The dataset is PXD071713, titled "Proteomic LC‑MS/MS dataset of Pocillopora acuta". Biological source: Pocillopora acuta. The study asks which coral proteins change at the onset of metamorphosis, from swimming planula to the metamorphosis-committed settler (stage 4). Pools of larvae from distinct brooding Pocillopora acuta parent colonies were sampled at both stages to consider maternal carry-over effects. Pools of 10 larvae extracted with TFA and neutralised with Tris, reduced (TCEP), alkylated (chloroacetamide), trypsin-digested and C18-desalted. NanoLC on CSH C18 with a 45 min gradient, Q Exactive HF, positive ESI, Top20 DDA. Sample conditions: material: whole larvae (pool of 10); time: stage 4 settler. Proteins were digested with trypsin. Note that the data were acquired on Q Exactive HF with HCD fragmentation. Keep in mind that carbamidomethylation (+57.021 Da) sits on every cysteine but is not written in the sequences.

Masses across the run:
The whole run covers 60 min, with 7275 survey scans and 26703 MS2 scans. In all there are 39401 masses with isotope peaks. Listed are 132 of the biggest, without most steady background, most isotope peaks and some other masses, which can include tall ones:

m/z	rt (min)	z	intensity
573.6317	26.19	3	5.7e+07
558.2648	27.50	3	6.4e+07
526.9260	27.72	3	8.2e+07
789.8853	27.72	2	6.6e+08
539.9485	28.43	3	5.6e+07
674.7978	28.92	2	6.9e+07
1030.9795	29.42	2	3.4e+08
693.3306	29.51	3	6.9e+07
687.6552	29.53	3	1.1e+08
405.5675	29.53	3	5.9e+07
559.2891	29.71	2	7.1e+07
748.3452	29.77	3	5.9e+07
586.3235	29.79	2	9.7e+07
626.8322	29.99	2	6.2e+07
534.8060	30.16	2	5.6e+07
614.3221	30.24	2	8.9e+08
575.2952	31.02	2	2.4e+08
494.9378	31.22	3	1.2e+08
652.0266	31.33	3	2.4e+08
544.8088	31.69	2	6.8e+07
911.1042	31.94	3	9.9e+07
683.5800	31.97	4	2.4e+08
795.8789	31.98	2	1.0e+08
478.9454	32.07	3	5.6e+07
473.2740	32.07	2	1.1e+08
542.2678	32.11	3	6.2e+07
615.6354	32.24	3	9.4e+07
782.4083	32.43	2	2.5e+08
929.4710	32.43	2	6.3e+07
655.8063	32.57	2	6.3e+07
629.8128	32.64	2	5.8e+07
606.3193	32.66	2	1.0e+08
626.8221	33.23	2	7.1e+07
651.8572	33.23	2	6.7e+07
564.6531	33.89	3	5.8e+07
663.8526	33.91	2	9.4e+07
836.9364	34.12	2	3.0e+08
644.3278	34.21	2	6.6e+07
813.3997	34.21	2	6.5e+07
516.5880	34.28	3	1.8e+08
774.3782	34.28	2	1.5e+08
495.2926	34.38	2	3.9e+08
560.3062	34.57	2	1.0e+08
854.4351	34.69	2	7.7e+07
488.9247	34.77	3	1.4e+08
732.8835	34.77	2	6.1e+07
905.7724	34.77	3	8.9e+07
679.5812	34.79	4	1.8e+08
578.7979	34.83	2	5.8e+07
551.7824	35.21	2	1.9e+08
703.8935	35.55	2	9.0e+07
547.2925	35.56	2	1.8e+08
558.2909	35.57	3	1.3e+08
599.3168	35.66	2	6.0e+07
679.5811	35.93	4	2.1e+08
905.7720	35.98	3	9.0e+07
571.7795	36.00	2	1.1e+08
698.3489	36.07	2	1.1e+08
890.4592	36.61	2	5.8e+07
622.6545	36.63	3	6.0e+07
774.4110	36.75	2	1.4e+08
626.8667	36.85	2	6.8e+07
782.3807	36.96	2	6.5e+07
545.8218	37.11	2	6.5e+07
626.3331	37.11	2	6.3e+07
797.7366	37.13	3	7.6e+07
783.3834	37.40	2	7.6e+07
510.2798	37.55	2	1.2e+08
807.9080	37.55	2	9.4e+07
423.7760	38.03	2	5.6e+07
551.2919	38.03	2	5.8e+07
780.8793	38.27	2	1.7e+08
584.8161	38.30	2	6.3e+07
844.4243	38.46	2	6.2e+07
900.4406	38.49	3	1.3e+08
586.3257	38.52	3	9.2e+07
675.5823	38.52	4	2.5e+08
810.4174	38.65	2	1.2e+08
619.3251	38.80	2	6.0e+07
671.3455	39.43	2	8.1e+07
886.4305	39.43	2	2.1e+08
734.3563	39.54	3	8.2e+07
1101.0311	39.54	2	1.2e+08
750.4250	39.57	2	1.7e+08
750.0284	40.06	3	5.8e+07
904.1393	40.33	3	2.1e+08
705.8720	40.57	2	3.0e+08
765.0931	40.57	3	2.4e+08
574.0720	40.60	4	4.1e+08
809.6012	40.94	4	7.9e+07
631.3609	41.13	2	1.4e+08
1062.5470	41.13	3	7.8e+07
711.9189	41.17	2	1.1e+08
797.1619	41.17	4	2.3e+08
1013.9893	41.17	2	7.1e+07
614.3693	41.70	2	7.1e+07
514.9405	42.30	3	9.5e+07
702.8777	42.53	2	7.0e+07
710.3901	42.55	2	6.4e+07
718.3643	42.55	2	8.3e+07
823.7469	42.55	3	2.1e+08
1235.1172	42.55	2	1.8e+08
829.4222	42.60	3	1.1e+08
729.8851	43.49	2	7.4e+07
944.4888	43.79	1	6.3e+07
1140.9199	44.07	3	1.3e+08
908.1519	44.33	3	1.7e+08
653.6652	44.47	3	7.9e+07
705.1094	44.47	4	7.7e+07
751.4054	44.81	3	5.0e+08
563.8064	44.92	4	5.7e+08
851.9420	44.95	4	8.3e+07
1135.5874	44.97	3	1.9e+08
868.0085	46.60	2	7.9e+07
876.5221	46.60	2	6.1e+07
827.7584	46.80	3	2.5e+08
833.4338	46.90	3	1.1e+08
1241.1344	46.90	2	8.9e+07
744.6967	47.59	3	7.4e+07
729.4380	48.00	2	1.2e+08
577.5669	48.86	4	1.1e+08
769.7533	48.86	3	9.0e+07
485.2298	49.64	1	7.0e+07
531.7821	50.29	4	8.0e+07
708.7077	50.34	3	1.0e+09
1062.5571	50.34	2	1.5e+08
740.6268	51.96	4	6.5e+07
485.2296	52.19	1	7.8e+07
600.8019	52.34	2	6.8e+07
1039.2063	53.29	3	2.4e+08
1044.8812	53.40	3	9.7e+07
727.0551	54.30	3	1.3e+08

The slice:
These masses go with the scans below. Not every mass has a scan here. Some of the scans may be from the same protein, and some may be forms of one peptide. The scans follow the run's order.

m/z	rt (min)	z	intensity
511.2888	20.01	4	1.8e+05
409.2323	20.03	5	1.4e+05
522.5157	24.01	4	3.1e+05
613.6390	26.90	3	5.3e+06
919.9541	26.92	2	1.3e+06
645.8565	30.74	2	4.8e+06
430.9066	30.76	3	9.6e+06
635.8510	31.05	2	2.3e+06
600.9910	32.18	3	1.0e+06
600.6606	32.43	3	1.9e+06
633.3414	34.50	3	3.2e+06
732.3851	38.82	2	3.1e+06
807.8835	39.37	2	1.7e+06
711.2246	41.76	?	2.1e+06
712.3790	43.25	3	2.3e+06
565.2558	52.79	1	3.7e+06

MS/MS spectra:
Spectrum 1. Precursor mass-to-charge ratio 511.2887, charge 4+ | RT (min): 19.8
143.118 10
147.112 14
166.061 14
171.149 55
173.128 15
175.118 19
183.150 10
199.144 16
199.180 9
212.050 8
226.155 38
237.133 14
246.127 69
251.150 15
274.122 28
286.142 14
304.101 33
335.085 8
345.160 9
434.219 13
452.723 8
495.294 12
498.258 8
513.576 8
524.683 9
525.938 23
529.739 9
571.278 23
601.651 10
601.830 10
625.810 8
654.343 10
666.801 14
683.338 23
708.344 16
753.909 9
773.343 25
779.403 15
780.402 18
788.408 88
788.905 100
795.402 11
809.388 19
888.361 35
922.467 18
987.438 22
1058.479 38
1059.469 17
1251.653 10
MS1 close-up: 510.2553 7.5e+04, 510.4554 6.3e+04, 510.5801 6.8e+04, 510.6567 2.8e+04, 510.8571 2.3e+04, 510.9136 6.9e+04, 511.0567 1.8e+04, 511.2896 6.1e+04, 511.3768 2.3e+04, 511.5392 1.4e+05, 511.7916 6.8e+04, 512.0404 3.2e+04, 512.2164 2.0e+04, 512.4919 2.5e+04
Explained peaks: y1 +R at 175.118; y3 +MQ at 434.219; y4 +H at 571.278; y4++ at 286.142; y5 +H at 708.344; y6 +T at 809.388; y7 +I at 922.467; y11++ at 683.338; y13++ +PI at 788.408; y13+++ at 525.938; y13-H2O++ at 779.403; int PIDTQV at 654.343; y13++ M+1 at 788.905
First choice: IKPKPIDTQVITHHMQR
Probability: 0.99
Protein: Actin-related protein 3 (pdam_00012625, A0A3M6UDC7, Pocillopora damicornis)

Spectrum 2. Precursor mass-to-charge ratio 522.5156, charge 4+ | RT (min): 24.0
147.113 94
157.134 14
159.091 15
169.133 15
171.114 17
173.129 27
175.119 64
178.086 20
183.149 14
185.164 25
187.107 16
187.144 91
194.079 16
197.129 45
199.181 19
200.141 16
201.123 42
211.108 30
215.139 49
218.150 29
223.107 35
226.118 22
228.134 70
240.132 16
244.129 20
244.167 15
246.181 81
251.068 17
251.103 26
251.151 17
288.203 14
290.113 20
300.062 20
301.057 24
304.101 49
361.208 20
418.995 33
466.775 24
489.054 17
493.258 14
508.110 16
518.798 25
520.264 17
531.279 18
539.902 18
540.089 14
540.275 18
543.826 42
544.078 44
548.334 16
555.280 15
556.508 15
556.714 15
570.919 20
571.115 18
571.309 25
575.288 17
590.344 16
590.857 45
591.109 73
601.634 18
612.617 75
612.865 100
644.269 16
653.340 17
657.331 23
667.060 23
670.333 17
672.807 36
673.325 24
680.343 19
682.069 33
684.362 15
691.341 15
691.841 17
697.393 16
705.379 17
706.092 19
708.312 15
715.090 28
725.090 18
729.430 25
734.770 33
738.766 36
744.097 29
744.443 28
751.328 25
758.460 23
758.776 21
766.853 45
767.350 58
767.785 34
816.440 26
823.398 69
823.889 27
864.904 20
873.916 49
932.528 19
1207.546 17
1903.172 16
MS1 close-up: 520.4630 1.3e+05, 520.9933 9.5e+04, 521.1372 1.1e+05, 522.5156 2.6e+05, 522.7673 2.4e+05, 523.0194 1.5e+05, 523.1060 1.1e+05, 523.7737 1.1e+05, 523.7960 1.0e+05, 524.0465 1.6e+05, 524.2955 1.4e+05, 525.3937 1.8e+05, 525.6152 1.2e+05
Explained peaks: y1 +K at 147.113; y2 +V at 246.181; y3 +D at 361.208; y6 +SEK at 705.379; y11 at 1207.546; y12++ +H at 672.807; y14++ +ST at 766.853; y15++ +L at 823.398; y16++ +T at 873.916; b2 +VQ at 228.134; b13++ at 691.841; y16-H2O++ at 864.904; b2-NH3 at 211.108; a2 at 200.141; y14++ M+1 at 767.350
First choice: VQITLSTHDCGGLSEKDVK
Probability: 0.99
Protein: 4a-hydroxytetrahydrobiopterin dehydratase (pdam_00023720, A0A3M6UNK2, Pocillopora damicornis)

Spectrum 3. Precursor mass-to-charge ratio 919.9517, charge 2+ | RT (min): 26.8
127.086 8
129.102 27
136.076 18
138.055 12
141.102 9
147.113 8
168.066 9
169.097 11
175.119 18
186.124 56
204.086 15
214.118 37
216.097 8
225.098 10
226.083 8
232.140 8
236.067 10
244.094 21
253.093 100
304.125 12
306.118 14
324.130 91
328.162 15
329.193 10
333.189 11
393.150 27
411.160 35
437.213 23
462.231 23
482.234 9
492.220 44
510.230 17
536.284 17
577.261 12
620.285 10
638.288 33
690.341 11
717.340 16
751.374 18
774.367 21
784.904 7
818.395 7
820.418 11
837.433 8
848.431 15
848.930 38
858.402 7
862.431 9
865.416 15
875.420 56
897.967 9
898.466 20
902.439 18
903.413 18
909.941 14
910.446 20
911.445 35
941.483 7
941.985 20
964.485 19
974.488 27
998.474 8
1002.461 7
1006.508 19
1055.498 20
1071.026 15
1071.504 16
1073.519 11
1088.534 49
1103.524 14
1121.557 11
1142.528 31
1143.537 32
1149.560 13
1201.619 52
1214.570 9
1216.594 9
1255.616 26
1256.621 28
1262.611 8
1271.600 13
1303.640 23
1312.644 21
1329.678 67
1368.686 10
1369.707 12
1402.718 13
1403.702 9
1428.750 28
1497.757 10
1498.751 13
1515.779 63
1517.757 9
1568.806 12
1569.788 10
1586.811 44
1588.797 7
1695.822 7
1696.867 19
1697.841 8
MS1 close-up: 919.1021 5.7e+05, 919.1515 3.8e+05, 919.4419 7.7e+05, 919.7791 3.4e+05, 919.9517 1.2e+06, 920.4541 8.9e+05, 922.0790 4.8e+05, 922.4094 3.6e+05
Explained peaks: y1 +R at 175.119; y2 +G at 232.140; y3 +T at 333.189; y4 +E at 462.231; y5 +D at 577.261; y6 +I at 690.341; y7 +Q at 818.395; y8 +G at 875.420; y9 +V at 974.488; y10 +N at 1088.534; y11 +L at 1201.619; y12 +Q at 1329.678; y13 +V at 1428.750; y14 +S at 1515.779; y15 +A at 1586.811; y16++ +H at 862.431; b2 +DH at 253.093; b3 +A at 324.130; b4 +S at 411.160; b5 +V at 510.230; b6 +Q at 638.288; b7 +L at 751.374; b8 +N at 865.416; b9 +V at 964.485; b11 +GQ at 1149.560; y8-NH3 at 858.402; y10-NH3 at 1071.504; y12-NH3 at 1312.644; y14-H2O at 1497.757; y14-NH3 at 1498.751; y15-H2O at 1568.806; y15-NH3 at 1569.788; y15-H2O++ at 784.904; b3-H2O at 306.118; b4-H2O at 393.150; b5-H2O at 492.220; a2 at 225.098; a5 at 482.234; parent-NH3++ at 911.445; int NV-CO at 186.124; int NV at 214.118
First choice: DHASVQLNVGQIDETGR
Probability: 0.99
Protein: 40S ribosomal protein S21 (pdam_00003718, A0A3M6UEI4, Pocillopora damicornis)

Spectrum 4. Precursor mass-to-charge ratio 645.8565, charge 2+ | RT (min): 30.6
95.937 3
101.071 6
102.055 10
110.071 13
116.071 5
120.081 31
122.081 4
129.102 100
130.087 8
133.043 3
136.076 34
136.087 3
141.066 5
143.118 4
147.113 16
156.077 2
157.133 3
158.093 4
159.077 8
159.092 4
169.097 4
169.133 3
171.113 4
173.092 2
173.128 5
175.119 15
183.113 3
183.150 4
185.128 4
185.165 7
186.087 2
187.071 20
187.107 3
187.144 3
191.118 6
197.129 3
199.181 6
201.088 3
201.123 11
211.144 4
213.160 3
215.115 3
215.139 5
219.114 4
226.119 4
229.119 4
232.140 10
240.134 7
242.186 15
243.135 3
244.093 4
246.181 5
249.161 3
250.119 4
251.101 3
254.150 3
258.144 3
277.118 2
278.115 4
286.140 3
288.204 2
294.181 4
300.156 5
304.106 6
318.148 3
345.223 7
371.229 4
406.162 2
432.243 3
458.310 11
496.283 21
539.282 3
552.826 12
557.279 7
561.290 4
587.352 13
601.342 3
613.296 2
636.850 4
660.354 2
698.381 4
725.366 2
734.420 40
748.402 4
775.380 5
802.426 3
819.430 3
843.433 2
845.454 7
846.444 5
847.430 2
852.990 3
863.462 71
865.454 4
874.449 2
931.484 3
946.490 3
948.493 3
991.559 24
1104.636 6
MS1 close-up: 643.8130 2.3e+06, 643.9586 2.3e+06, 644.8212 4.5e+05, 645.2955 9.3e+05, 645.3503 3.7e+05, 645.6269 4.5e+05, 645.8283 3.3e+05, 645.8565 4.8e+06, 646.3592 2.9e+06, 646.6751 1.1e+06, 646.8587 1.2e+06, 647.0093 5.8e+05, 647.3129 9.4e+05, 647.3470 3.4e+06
Explained peaks: y1 +R at 175.119; y2 +G at 232.140; y3 +I at 345.223; y4 +I at 458.310; y5 +E at 587.352; y5++ at 294.181; y6 +F at 734.420; y7 +E at 863.462; y8 +K at 991.559; y8++ at 496.283; y9 +L at 1104.636; y9++ at 552.826; b2 +GE at 187.071; b3 +L at 300.156; b8 at 946.490; y1-NH3 at 158.093; y2-NH3 at 215.115; y7-H2O at 845.454; y7-NH3 at 846.444; b5-H2O at 539.282; a2 at 159.077; parent-H2O++ at 636.850; int IG-CO at 143.118; int IG at 171.113; int EL-CO at 215.139; int KE-H2O at 240.134; int LK at 242.186; int EL at 243.135; int KE at 258.144; int EF at 277.118; int ELK at 371.229; int EFE at 406.162; E immonium at 102.055; F immonium at 120.081
First choice: GELKEFEIIGR
Probability: 0.99
Protein: 60S ribosomal protein L18a (pdam_00014008, A0A3M6V089, Pocillopora damicornis)

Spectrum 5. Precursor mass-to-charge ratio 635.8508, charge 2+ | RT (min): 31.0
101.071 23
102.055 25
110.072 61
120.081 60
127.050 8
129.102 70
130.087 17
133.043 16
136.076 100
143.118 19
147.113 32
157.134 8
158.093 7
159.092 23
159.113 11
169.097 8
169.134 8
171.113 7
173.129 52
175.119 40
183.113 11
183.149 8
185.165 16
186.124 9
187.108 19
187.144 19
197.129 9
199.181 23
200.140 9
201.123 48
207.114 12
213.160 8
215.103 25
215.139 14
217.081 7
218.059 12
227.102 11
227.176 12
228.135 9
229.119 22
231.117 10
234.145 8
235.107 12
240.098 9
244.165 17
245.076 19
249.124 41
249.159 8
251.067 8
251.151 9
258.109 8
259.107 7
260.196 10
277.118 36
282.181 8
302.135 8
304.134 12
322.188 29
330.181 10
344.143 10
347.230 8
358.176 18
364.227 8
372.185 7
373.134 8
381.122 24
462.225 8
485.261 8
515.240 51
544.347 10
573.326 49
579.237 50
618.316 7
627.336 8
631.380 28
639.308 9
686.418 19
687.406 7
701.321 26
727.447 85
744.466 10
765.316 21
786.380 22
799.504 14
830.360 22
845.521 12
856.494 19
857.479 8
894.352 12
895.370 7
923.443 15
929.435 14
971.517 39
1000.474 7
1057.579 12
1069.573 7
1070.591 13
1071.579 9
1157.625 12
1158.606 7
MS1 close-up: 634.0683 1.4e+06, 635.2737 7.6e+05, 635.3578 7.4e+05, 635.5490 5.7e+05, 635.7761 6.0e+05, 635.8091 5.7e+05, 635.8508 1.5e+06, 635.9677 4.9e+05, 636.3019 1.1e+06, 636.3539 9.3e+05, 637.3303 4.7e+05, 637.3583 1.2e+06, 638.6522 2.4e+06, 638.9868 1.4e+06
Explained peaks: y1 +R at 175.119; y7 at 727.447; y7++ at 364.227; y8 +E at 856.494; y9 +D at 971.517; y10 +V at 1070.591; y11 +S at 1157.625; b2 +LS at 201.123; y1-NH3 at 158.093; b2-H2O at 183.113; b3-H2O at 282.181; a2 at 173.129; parent-NH3++ at 627.336; E immonium at 102.055
First choice: LSVDEPTGIALR
Probability: 0.99
Protein: Uncharacterized protein (pdam_00009522, A0A3M6UYF1, Pocillopora damicornis)
Likely also present: CGYVCNSGYTLSGVQIK (3+, m/z 635.97): y1 at 147.113; b2 at 218.059; y2 at 260.196; b3 at 381.122; y5 at 544.347; y6 at 631.380; y7 at 744.466

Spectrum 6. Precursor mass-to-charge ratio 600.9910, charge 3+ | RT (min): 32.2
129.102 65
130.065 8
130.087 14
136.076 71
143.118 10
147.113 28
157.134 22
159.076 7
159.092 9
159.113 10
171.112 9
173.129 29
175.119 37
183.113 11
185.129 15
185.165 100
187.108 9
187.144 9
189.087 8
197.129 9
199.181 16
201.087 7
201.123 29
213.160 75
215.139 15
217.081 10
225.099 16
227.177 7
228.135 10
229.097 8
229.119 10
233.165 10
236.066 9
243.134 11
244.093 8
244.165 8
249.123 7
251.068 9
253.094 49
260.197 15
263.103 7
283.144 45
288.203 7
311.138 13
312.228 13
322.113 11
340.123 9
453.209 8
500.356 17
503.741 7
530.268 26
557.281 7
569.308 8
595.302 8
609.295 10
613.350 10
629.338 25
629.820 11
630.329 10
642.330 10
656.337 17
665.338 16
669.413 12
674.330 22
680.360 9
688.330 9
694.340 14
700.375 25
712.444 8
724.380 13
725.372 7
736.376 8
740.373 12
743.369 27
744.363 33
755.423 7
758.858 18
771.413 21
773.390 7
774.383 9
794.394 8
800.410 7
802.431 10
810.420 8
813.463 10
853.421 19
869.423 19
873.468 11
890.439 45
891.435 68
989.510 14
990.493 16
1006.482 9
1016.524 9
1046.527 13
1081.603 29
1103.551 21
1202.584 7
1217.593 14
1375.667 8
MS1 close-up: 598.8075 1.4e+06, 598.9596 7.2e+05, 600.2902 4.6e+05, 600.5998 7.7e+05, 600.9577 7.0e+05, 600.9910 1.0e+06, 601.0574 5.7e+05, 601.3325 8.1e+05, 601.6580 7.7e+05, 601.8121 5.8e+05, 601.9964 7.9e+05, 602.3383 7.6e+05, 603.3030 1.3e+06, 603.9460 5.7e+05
Explained peaks: y1 +K at 147.113; y2 +L at 260.197; y5 +GHD at 569.308; y6 +S at 656.337; y7 +S at 743.369; y8 +F at 890.439; y9 +V at 989.510; y10 +G at 1046.527; y11 +G at 1103.551; y12 +N at 1217.593; y12++ at 609.295; y14 +SA at 1375.667; y14++ at 688.330; b2 +VI at 213.160; b3 +V at 312.228; y1-H2O at 129.102; y1-NH3 at 130.087; a2 at 185.165; y8 M+1 at 891.435
First choice: VIVLSANGGVFSSGHDLK at M+1
Probability: 0.99
Protein: Enoyl-CoA hydratase domain-containing protein 3, mitochondrial (pdam_00002651, A0A3M6U385, Pocillopora damicornis)

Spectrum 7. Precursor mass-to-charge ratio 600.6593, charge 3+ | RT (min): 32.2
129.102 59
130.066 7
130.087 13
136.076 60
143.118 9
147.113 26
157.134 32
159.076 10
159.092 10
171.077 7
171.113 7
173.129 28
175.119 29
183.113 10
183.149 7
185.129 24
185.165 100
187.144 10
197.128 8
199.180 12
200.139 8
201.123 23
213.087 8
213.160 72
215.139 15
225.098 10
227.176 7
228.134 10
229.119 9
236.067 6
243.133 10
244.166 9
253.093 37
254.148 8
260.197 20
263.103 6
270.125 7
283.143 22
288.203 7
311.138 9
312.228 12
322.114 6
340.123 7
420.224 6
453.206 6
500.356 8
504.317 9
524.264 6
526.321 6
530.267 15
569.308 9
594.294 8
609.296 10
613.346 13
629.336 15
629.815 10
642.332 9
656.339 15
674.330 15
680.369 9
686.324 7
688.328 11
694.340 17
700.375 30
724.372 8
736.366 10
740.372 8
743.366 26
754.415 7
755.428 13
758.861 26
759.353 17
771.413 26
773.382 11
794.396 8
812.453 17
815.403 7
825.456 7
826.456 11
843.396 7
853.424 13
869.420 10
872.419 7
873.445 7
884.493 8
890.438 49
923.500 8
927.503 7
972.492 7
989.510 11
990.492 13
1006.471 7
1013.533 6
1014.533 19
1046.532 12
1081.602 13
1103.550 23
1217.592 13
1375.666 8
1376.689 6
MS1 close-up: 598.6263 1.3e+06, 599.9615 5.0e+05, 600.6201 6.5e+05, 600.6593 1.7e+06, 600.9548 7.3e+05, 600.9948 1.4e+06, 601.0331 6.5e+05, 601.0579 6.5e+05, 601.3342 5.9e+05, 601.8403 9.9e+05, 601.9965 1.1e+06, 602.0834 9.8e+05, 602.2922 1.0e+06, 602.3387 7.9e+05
Explained peaks: y1 +K at 147.113; y2 +L at 260.197; y5 +GHD at 569.308; y6 +S at 656.339; y7 +S at 743.366; y8 +F at 890.438; y9 +V at 989.510; y10 +G at 1046.532; y11 +G at 1103.550; y12 +N at 1217.592; y12++ at 609.296; y14 +SA at 1375.666; y14++ at 688.328; y16++ +VL at 794.396; b2 +VI at 213.160; b3 +V at 312.228; y1-H2O at 129.102; y1-NH3 at 130.087; y8-H2O at 872.419; y9-NH3 at 972.492; y15-NH3++ at 736.366; a2 at 185.165
First choice: VIVLSANGGVFSSGHDLK
Probability: 0.99
Protein: Enoyl-CoA hydratase domain-containing protein 3, mitochondrial (pdam_00002651, A0A3M6U385, Pocillopora damicornis)

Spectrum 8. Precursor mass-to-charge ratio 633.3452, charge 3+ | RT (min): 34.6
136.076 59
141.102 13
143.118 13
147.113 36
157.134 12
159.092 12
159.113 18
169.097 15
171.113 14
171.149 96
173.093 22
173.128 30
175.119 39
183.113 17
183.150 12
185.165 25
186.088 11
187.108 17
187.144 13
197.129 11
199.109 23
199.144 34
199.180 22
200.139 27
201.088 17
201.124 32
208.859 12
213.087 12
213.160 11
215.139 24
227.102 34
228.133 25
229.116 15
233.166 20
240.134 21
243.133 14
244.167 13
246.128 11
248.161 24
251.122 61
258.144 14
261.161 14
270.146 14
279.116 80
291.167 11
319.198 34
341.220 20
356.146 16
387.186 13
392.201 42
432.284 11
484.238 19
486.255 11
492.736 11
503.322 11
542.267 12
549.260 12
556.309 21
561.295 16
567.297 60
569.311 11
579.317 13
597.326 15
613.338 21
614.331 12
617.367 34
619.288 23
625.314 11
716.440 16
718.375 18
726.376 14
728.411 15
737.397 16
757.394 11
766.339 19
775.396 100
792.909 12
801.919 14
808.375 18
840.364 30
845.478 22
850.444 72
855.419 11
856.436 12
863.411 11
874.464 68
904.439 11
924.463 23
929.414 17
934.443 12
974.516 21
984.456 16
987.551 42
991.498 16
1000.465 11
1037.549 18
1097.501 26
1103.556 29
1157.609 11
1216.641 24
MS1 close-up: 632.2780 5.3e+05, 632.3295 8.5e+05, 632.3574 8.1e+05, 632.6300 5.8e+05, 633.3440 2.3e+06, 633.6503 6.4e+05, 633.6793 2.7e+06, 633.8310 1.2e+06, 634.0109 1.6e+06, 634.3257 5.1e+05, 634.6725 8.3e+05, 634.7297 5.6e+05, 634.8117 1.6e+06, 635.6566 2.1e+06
Explained peaks: y1 +K at 147.113; y2 +T at 248.161; y3 +A at 319.198; y4 +I at 432.284; y5 +A at 503.322; y6 +N at 617.367; y7 +V at 716.440; y8 +E at 845.478; y9 +E at 974.516; y10 +E at 1103.556; y11 +L at 1216.641; y13++ +EK at 737.397; y14++ +E at 801.919; y15++ +P at 850.444; y15+++ at 567.297; b2 +VV at 199.144; y14-H2O++ at 792.909; a2 at 171.149; int PEE at 356.146; int EEK at 387.186; int PEEKL at 597.326
First choice: VVPEEKLEEEVNAIATK
Probability: 0.99
Protein: Enoyl-CoA hydratase domain-containing protein 3, mitochondrial (pdam_00002651, A0A3M6U385, Pocillopora damicornis)
Likely also present: MFLVGVDNVGSK (2+, m/z 633.34): b2 at 279.116; y3 at 291.167; b3 at 392.201; y7 at 718.375; y8 at 775.396; y9 at 874.464; y10 at 987.551

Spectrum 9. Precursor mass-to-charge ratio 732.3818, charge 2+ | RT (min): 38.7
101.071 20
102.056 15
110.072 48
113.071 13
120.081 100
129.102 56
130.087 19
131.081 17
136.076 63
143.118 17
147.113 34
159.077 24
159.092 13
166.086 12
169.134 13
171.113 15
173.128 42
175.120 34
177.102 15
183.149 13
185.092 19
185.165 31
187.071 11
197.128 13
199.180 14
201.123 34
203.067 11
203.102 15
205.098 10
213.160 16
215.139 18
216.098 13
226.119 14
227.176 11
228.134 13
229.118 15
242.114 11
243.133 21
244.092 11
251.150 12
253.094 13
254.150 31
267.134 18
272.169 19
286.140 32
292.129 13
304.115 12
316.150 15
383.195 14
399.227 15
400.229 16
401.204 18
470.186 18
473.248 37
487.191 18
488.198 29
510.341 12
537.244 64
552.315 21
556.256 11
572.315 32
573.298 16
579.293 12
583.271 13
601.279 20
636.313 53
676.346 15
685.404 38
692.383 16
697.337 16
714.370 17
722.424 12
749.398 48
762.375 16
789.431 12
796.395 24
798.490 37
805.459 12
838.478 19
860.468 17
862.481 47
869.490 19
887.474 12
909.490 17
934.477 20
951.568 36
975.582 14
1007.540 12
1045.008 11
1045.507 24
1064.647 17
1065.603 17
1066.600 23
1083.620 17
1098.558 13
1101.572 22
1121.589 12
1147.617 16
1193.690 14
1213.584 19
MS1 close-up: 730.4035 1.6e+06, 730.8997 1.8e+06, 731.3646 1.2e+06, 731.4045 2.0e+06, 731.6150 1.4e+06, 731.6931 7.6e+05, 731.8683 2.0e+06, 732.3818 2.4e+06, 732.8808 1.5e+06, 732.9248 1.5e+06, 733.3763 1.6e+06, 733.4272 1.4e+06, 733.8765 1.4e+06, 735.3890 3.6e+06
Explained peaks: none
First choice: no reliable match
A peptide near this m/z would explain some peaks: SDIGDILLVGGM[Oxidation]TR (2+, m/z 731.89): y1 at 175.120; b2 at 203.067; b3 at 316.150; b5 at 488.198; y5 at 537.244; b6 at 601.279; y6 at 636.313; b7 at 714.370; y7 at 749.398; y8 at 862.481; y11 at 1147.617

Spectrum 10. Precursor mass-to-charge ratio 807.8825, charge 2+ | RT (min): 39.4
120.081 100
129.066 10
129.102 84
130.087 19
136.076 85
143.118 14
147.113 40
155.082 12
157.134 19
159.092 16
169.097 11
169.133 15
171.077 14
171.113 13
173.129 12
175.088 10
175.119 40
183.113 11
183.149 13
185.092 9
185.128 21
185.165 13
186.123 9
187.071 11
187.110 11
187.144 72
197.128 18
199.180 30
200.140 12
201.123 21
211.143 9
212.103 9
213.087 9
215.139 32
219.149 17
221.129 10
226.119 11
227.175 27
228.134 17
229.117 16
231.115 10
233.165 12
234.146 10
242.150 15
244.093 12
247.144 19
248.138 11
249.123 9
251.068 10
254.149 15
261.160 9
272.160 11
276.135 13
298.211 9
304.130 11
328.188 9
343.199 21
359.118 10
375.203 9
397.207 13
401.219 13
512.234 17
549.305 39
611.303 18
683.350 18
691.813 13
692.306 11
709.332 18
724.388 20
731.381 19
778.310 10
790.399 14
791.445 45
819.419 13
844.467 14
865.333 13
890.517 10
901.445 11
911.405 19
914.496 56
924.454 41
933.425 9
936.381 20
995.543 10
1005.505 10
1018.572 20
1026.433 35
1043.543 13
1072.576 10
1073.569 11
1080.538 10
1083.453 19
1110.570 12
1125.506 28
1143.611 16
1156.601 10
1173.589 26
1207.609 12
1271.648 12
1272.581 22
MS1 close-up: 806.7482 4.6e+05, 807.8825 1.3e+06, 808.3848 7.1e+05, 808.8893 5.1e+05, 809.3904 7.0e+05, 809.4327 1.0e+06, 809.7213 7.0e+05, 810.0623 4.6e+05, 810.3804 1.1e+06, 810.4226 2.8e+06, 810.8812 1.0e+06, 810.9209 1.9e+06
Explained peaks: y1 +K at 147.113; y8 at 778.310; y9 +S at 865.333; y10 +A at 936.381; y11 +F at 1083.453; b2 +GL at 171.113; b3 +T at 272.160; y1-H2O at 129.102; y1-NH3 at 130.087; b3-H2O at 254.149; b4-H2O at 401.219; a2 at 143.118; F immonium at 120.081
First choice: GLTFLFASGDNGAGCK
Probability: 0.90
Protein: Tripeptidyl-peptidase 1 (pdam_00008709, A0A3M6TG32, Pocillopora damicornis)

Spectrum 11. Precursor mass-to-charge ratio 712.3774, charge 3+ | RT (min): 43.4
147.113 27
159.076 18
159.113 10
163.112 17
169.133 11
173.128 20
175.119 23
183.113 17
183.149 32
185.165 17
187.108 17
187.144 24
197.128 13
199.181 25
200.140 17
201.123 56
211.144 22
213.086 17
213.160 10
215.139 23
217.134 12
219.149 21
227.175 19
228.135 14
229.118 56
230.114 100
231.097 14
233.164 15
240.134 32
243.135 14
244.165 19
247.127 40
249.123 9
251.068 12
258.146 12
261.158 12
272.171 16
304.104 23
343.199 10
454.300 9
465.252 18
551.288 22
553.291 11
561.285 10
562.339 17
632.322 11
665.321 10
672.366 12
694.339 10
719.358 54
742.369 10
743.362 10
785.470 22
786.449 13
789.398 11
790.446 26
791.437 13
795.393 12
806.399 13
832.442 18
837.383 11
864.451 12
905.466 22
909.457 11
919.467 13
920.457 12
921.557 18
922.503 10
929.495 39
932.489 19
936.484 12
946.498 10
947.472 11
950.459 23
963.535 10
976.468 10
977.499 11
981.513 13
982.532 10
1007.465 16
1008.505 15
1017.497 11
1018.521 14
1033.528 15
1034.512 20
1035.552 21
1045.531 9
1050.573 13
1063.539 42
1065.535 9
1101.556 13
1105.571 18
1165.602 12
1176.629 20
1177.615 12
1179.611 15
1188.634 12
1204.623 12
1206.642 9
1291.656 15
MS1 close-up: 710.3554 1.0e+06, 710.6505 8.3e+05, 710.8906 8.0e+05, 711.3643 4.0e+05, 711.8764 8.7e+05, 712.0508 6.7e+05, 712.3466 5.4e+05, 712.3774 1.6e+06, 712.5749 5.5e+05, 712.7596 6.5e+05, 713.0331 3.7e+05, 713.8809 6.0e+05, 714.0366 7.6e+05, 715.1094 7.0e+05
Explained peaks: y1 +K at 147.113; y5 at 561.285; y6 +A at 632.322; y7 +S at 719.358; y8 +I at 832.442; y9 +P at 929.495; y9++ at 465.252; y11 +GN[Deamidated] at 1101.556; b6 at 672.366; b7 +L at 785.470; y17-H2O++ at 909.457; b2-NH3 at 211.144
First choice: KVALEMLFTGN[Deamidated]PISADDALK at M+1
Probability: 0.75
Competing matches: KVALEMLFTGNPISADDALK at M+2, probability 0.15
Either deamidation, or the instrument picked a heavier isotope.
Protein: Enoyl-CoA hydratase domain-containing protein 3, mitochondrial (pdam_00002651, A0A3M6U385, Pocillopora damicornis)

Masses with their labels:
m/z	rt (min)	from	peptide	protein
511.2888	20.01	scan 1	IKPKPIDTQVITHHMQR	Actin-related protein 3 (A0A3M6UDC7)
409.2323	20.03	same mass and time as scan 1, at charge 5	IKPKPIDTQVITHHMQR	Actin-related protein 3 (A0A3M6UDC7)
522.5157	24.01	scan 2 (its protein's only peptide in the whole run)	VQITLSTHDCGGLSEKDVK	4a-hydroxytetrahydrobiopterin dehydratase (A0A3M6UNK2) (rests on one peptide)
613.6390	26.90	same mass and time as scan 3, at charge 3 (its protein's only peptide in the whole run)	DHASVQLNVGQIDETGR	40S ribosomal protein S21 (A0A3M6UEI4) (rests on one peptide)
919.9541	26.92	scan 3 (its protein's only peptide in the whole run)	DHASVQLNVGQIDETGR	40S ribosomal protein S21 (A0A3M6UEI4) (rests on one peptide)
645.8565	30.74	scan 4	GELKEFEIIGR	60S ribosomal protein L18a (A0A3M6V089)
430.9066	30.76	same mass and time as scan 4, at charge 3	GELKEFEIIGR	60S ribosomal protein L18a (A0A3M6V089)
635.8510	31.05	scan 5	LSVDEPTGIALR	Uncharacterized protein (A0A3M6UYF1)
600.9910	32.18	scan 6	VIVLSANGGVFSSGHDLK at M+1	Enoyl-CoA hydratase domain-containing protein 3, mitochondrial (A0A3M6U385)
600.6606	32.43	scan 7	VIVLSANGGVFSSGHDLK	Enoyl-CoA hydratase domain-containing protein 3, mitochondrial (A0A3M6U385)
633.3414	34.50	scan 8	VVPEEKLEEEVNAIATK	Enoyl-CoA hydratase domain-containing protein 3, mitochondrial (A0A3M6U385)
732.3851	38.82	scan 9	unlabelled	-
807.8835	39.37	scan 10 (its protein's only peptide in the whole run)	GLTFLFASGDNGAGCK	Tripeptidyl-peptidase 1 (A0A3M6TG32) (rests on one peptide)
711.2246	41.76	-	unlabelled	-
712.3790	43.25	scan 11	KVALEMLFTGN[Deamidated]PISADDALK at M+1 (uncertain)	Enoyl-CoA hydratase domain-containing protein 3, mitochondrial (A0A3M6U385)
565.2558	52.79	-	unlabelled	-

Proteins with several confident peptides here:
- Scans 6, 7, 8 and 11: 3 peptides of Enoyl-CoA hydratase domain-containing protein 3, mitochondrial (pdam_00002651, A0A3M6U385, Pocillopora damicornis). These scans cover residues 77-94, 181-200 and 207-223 of its 285 residues.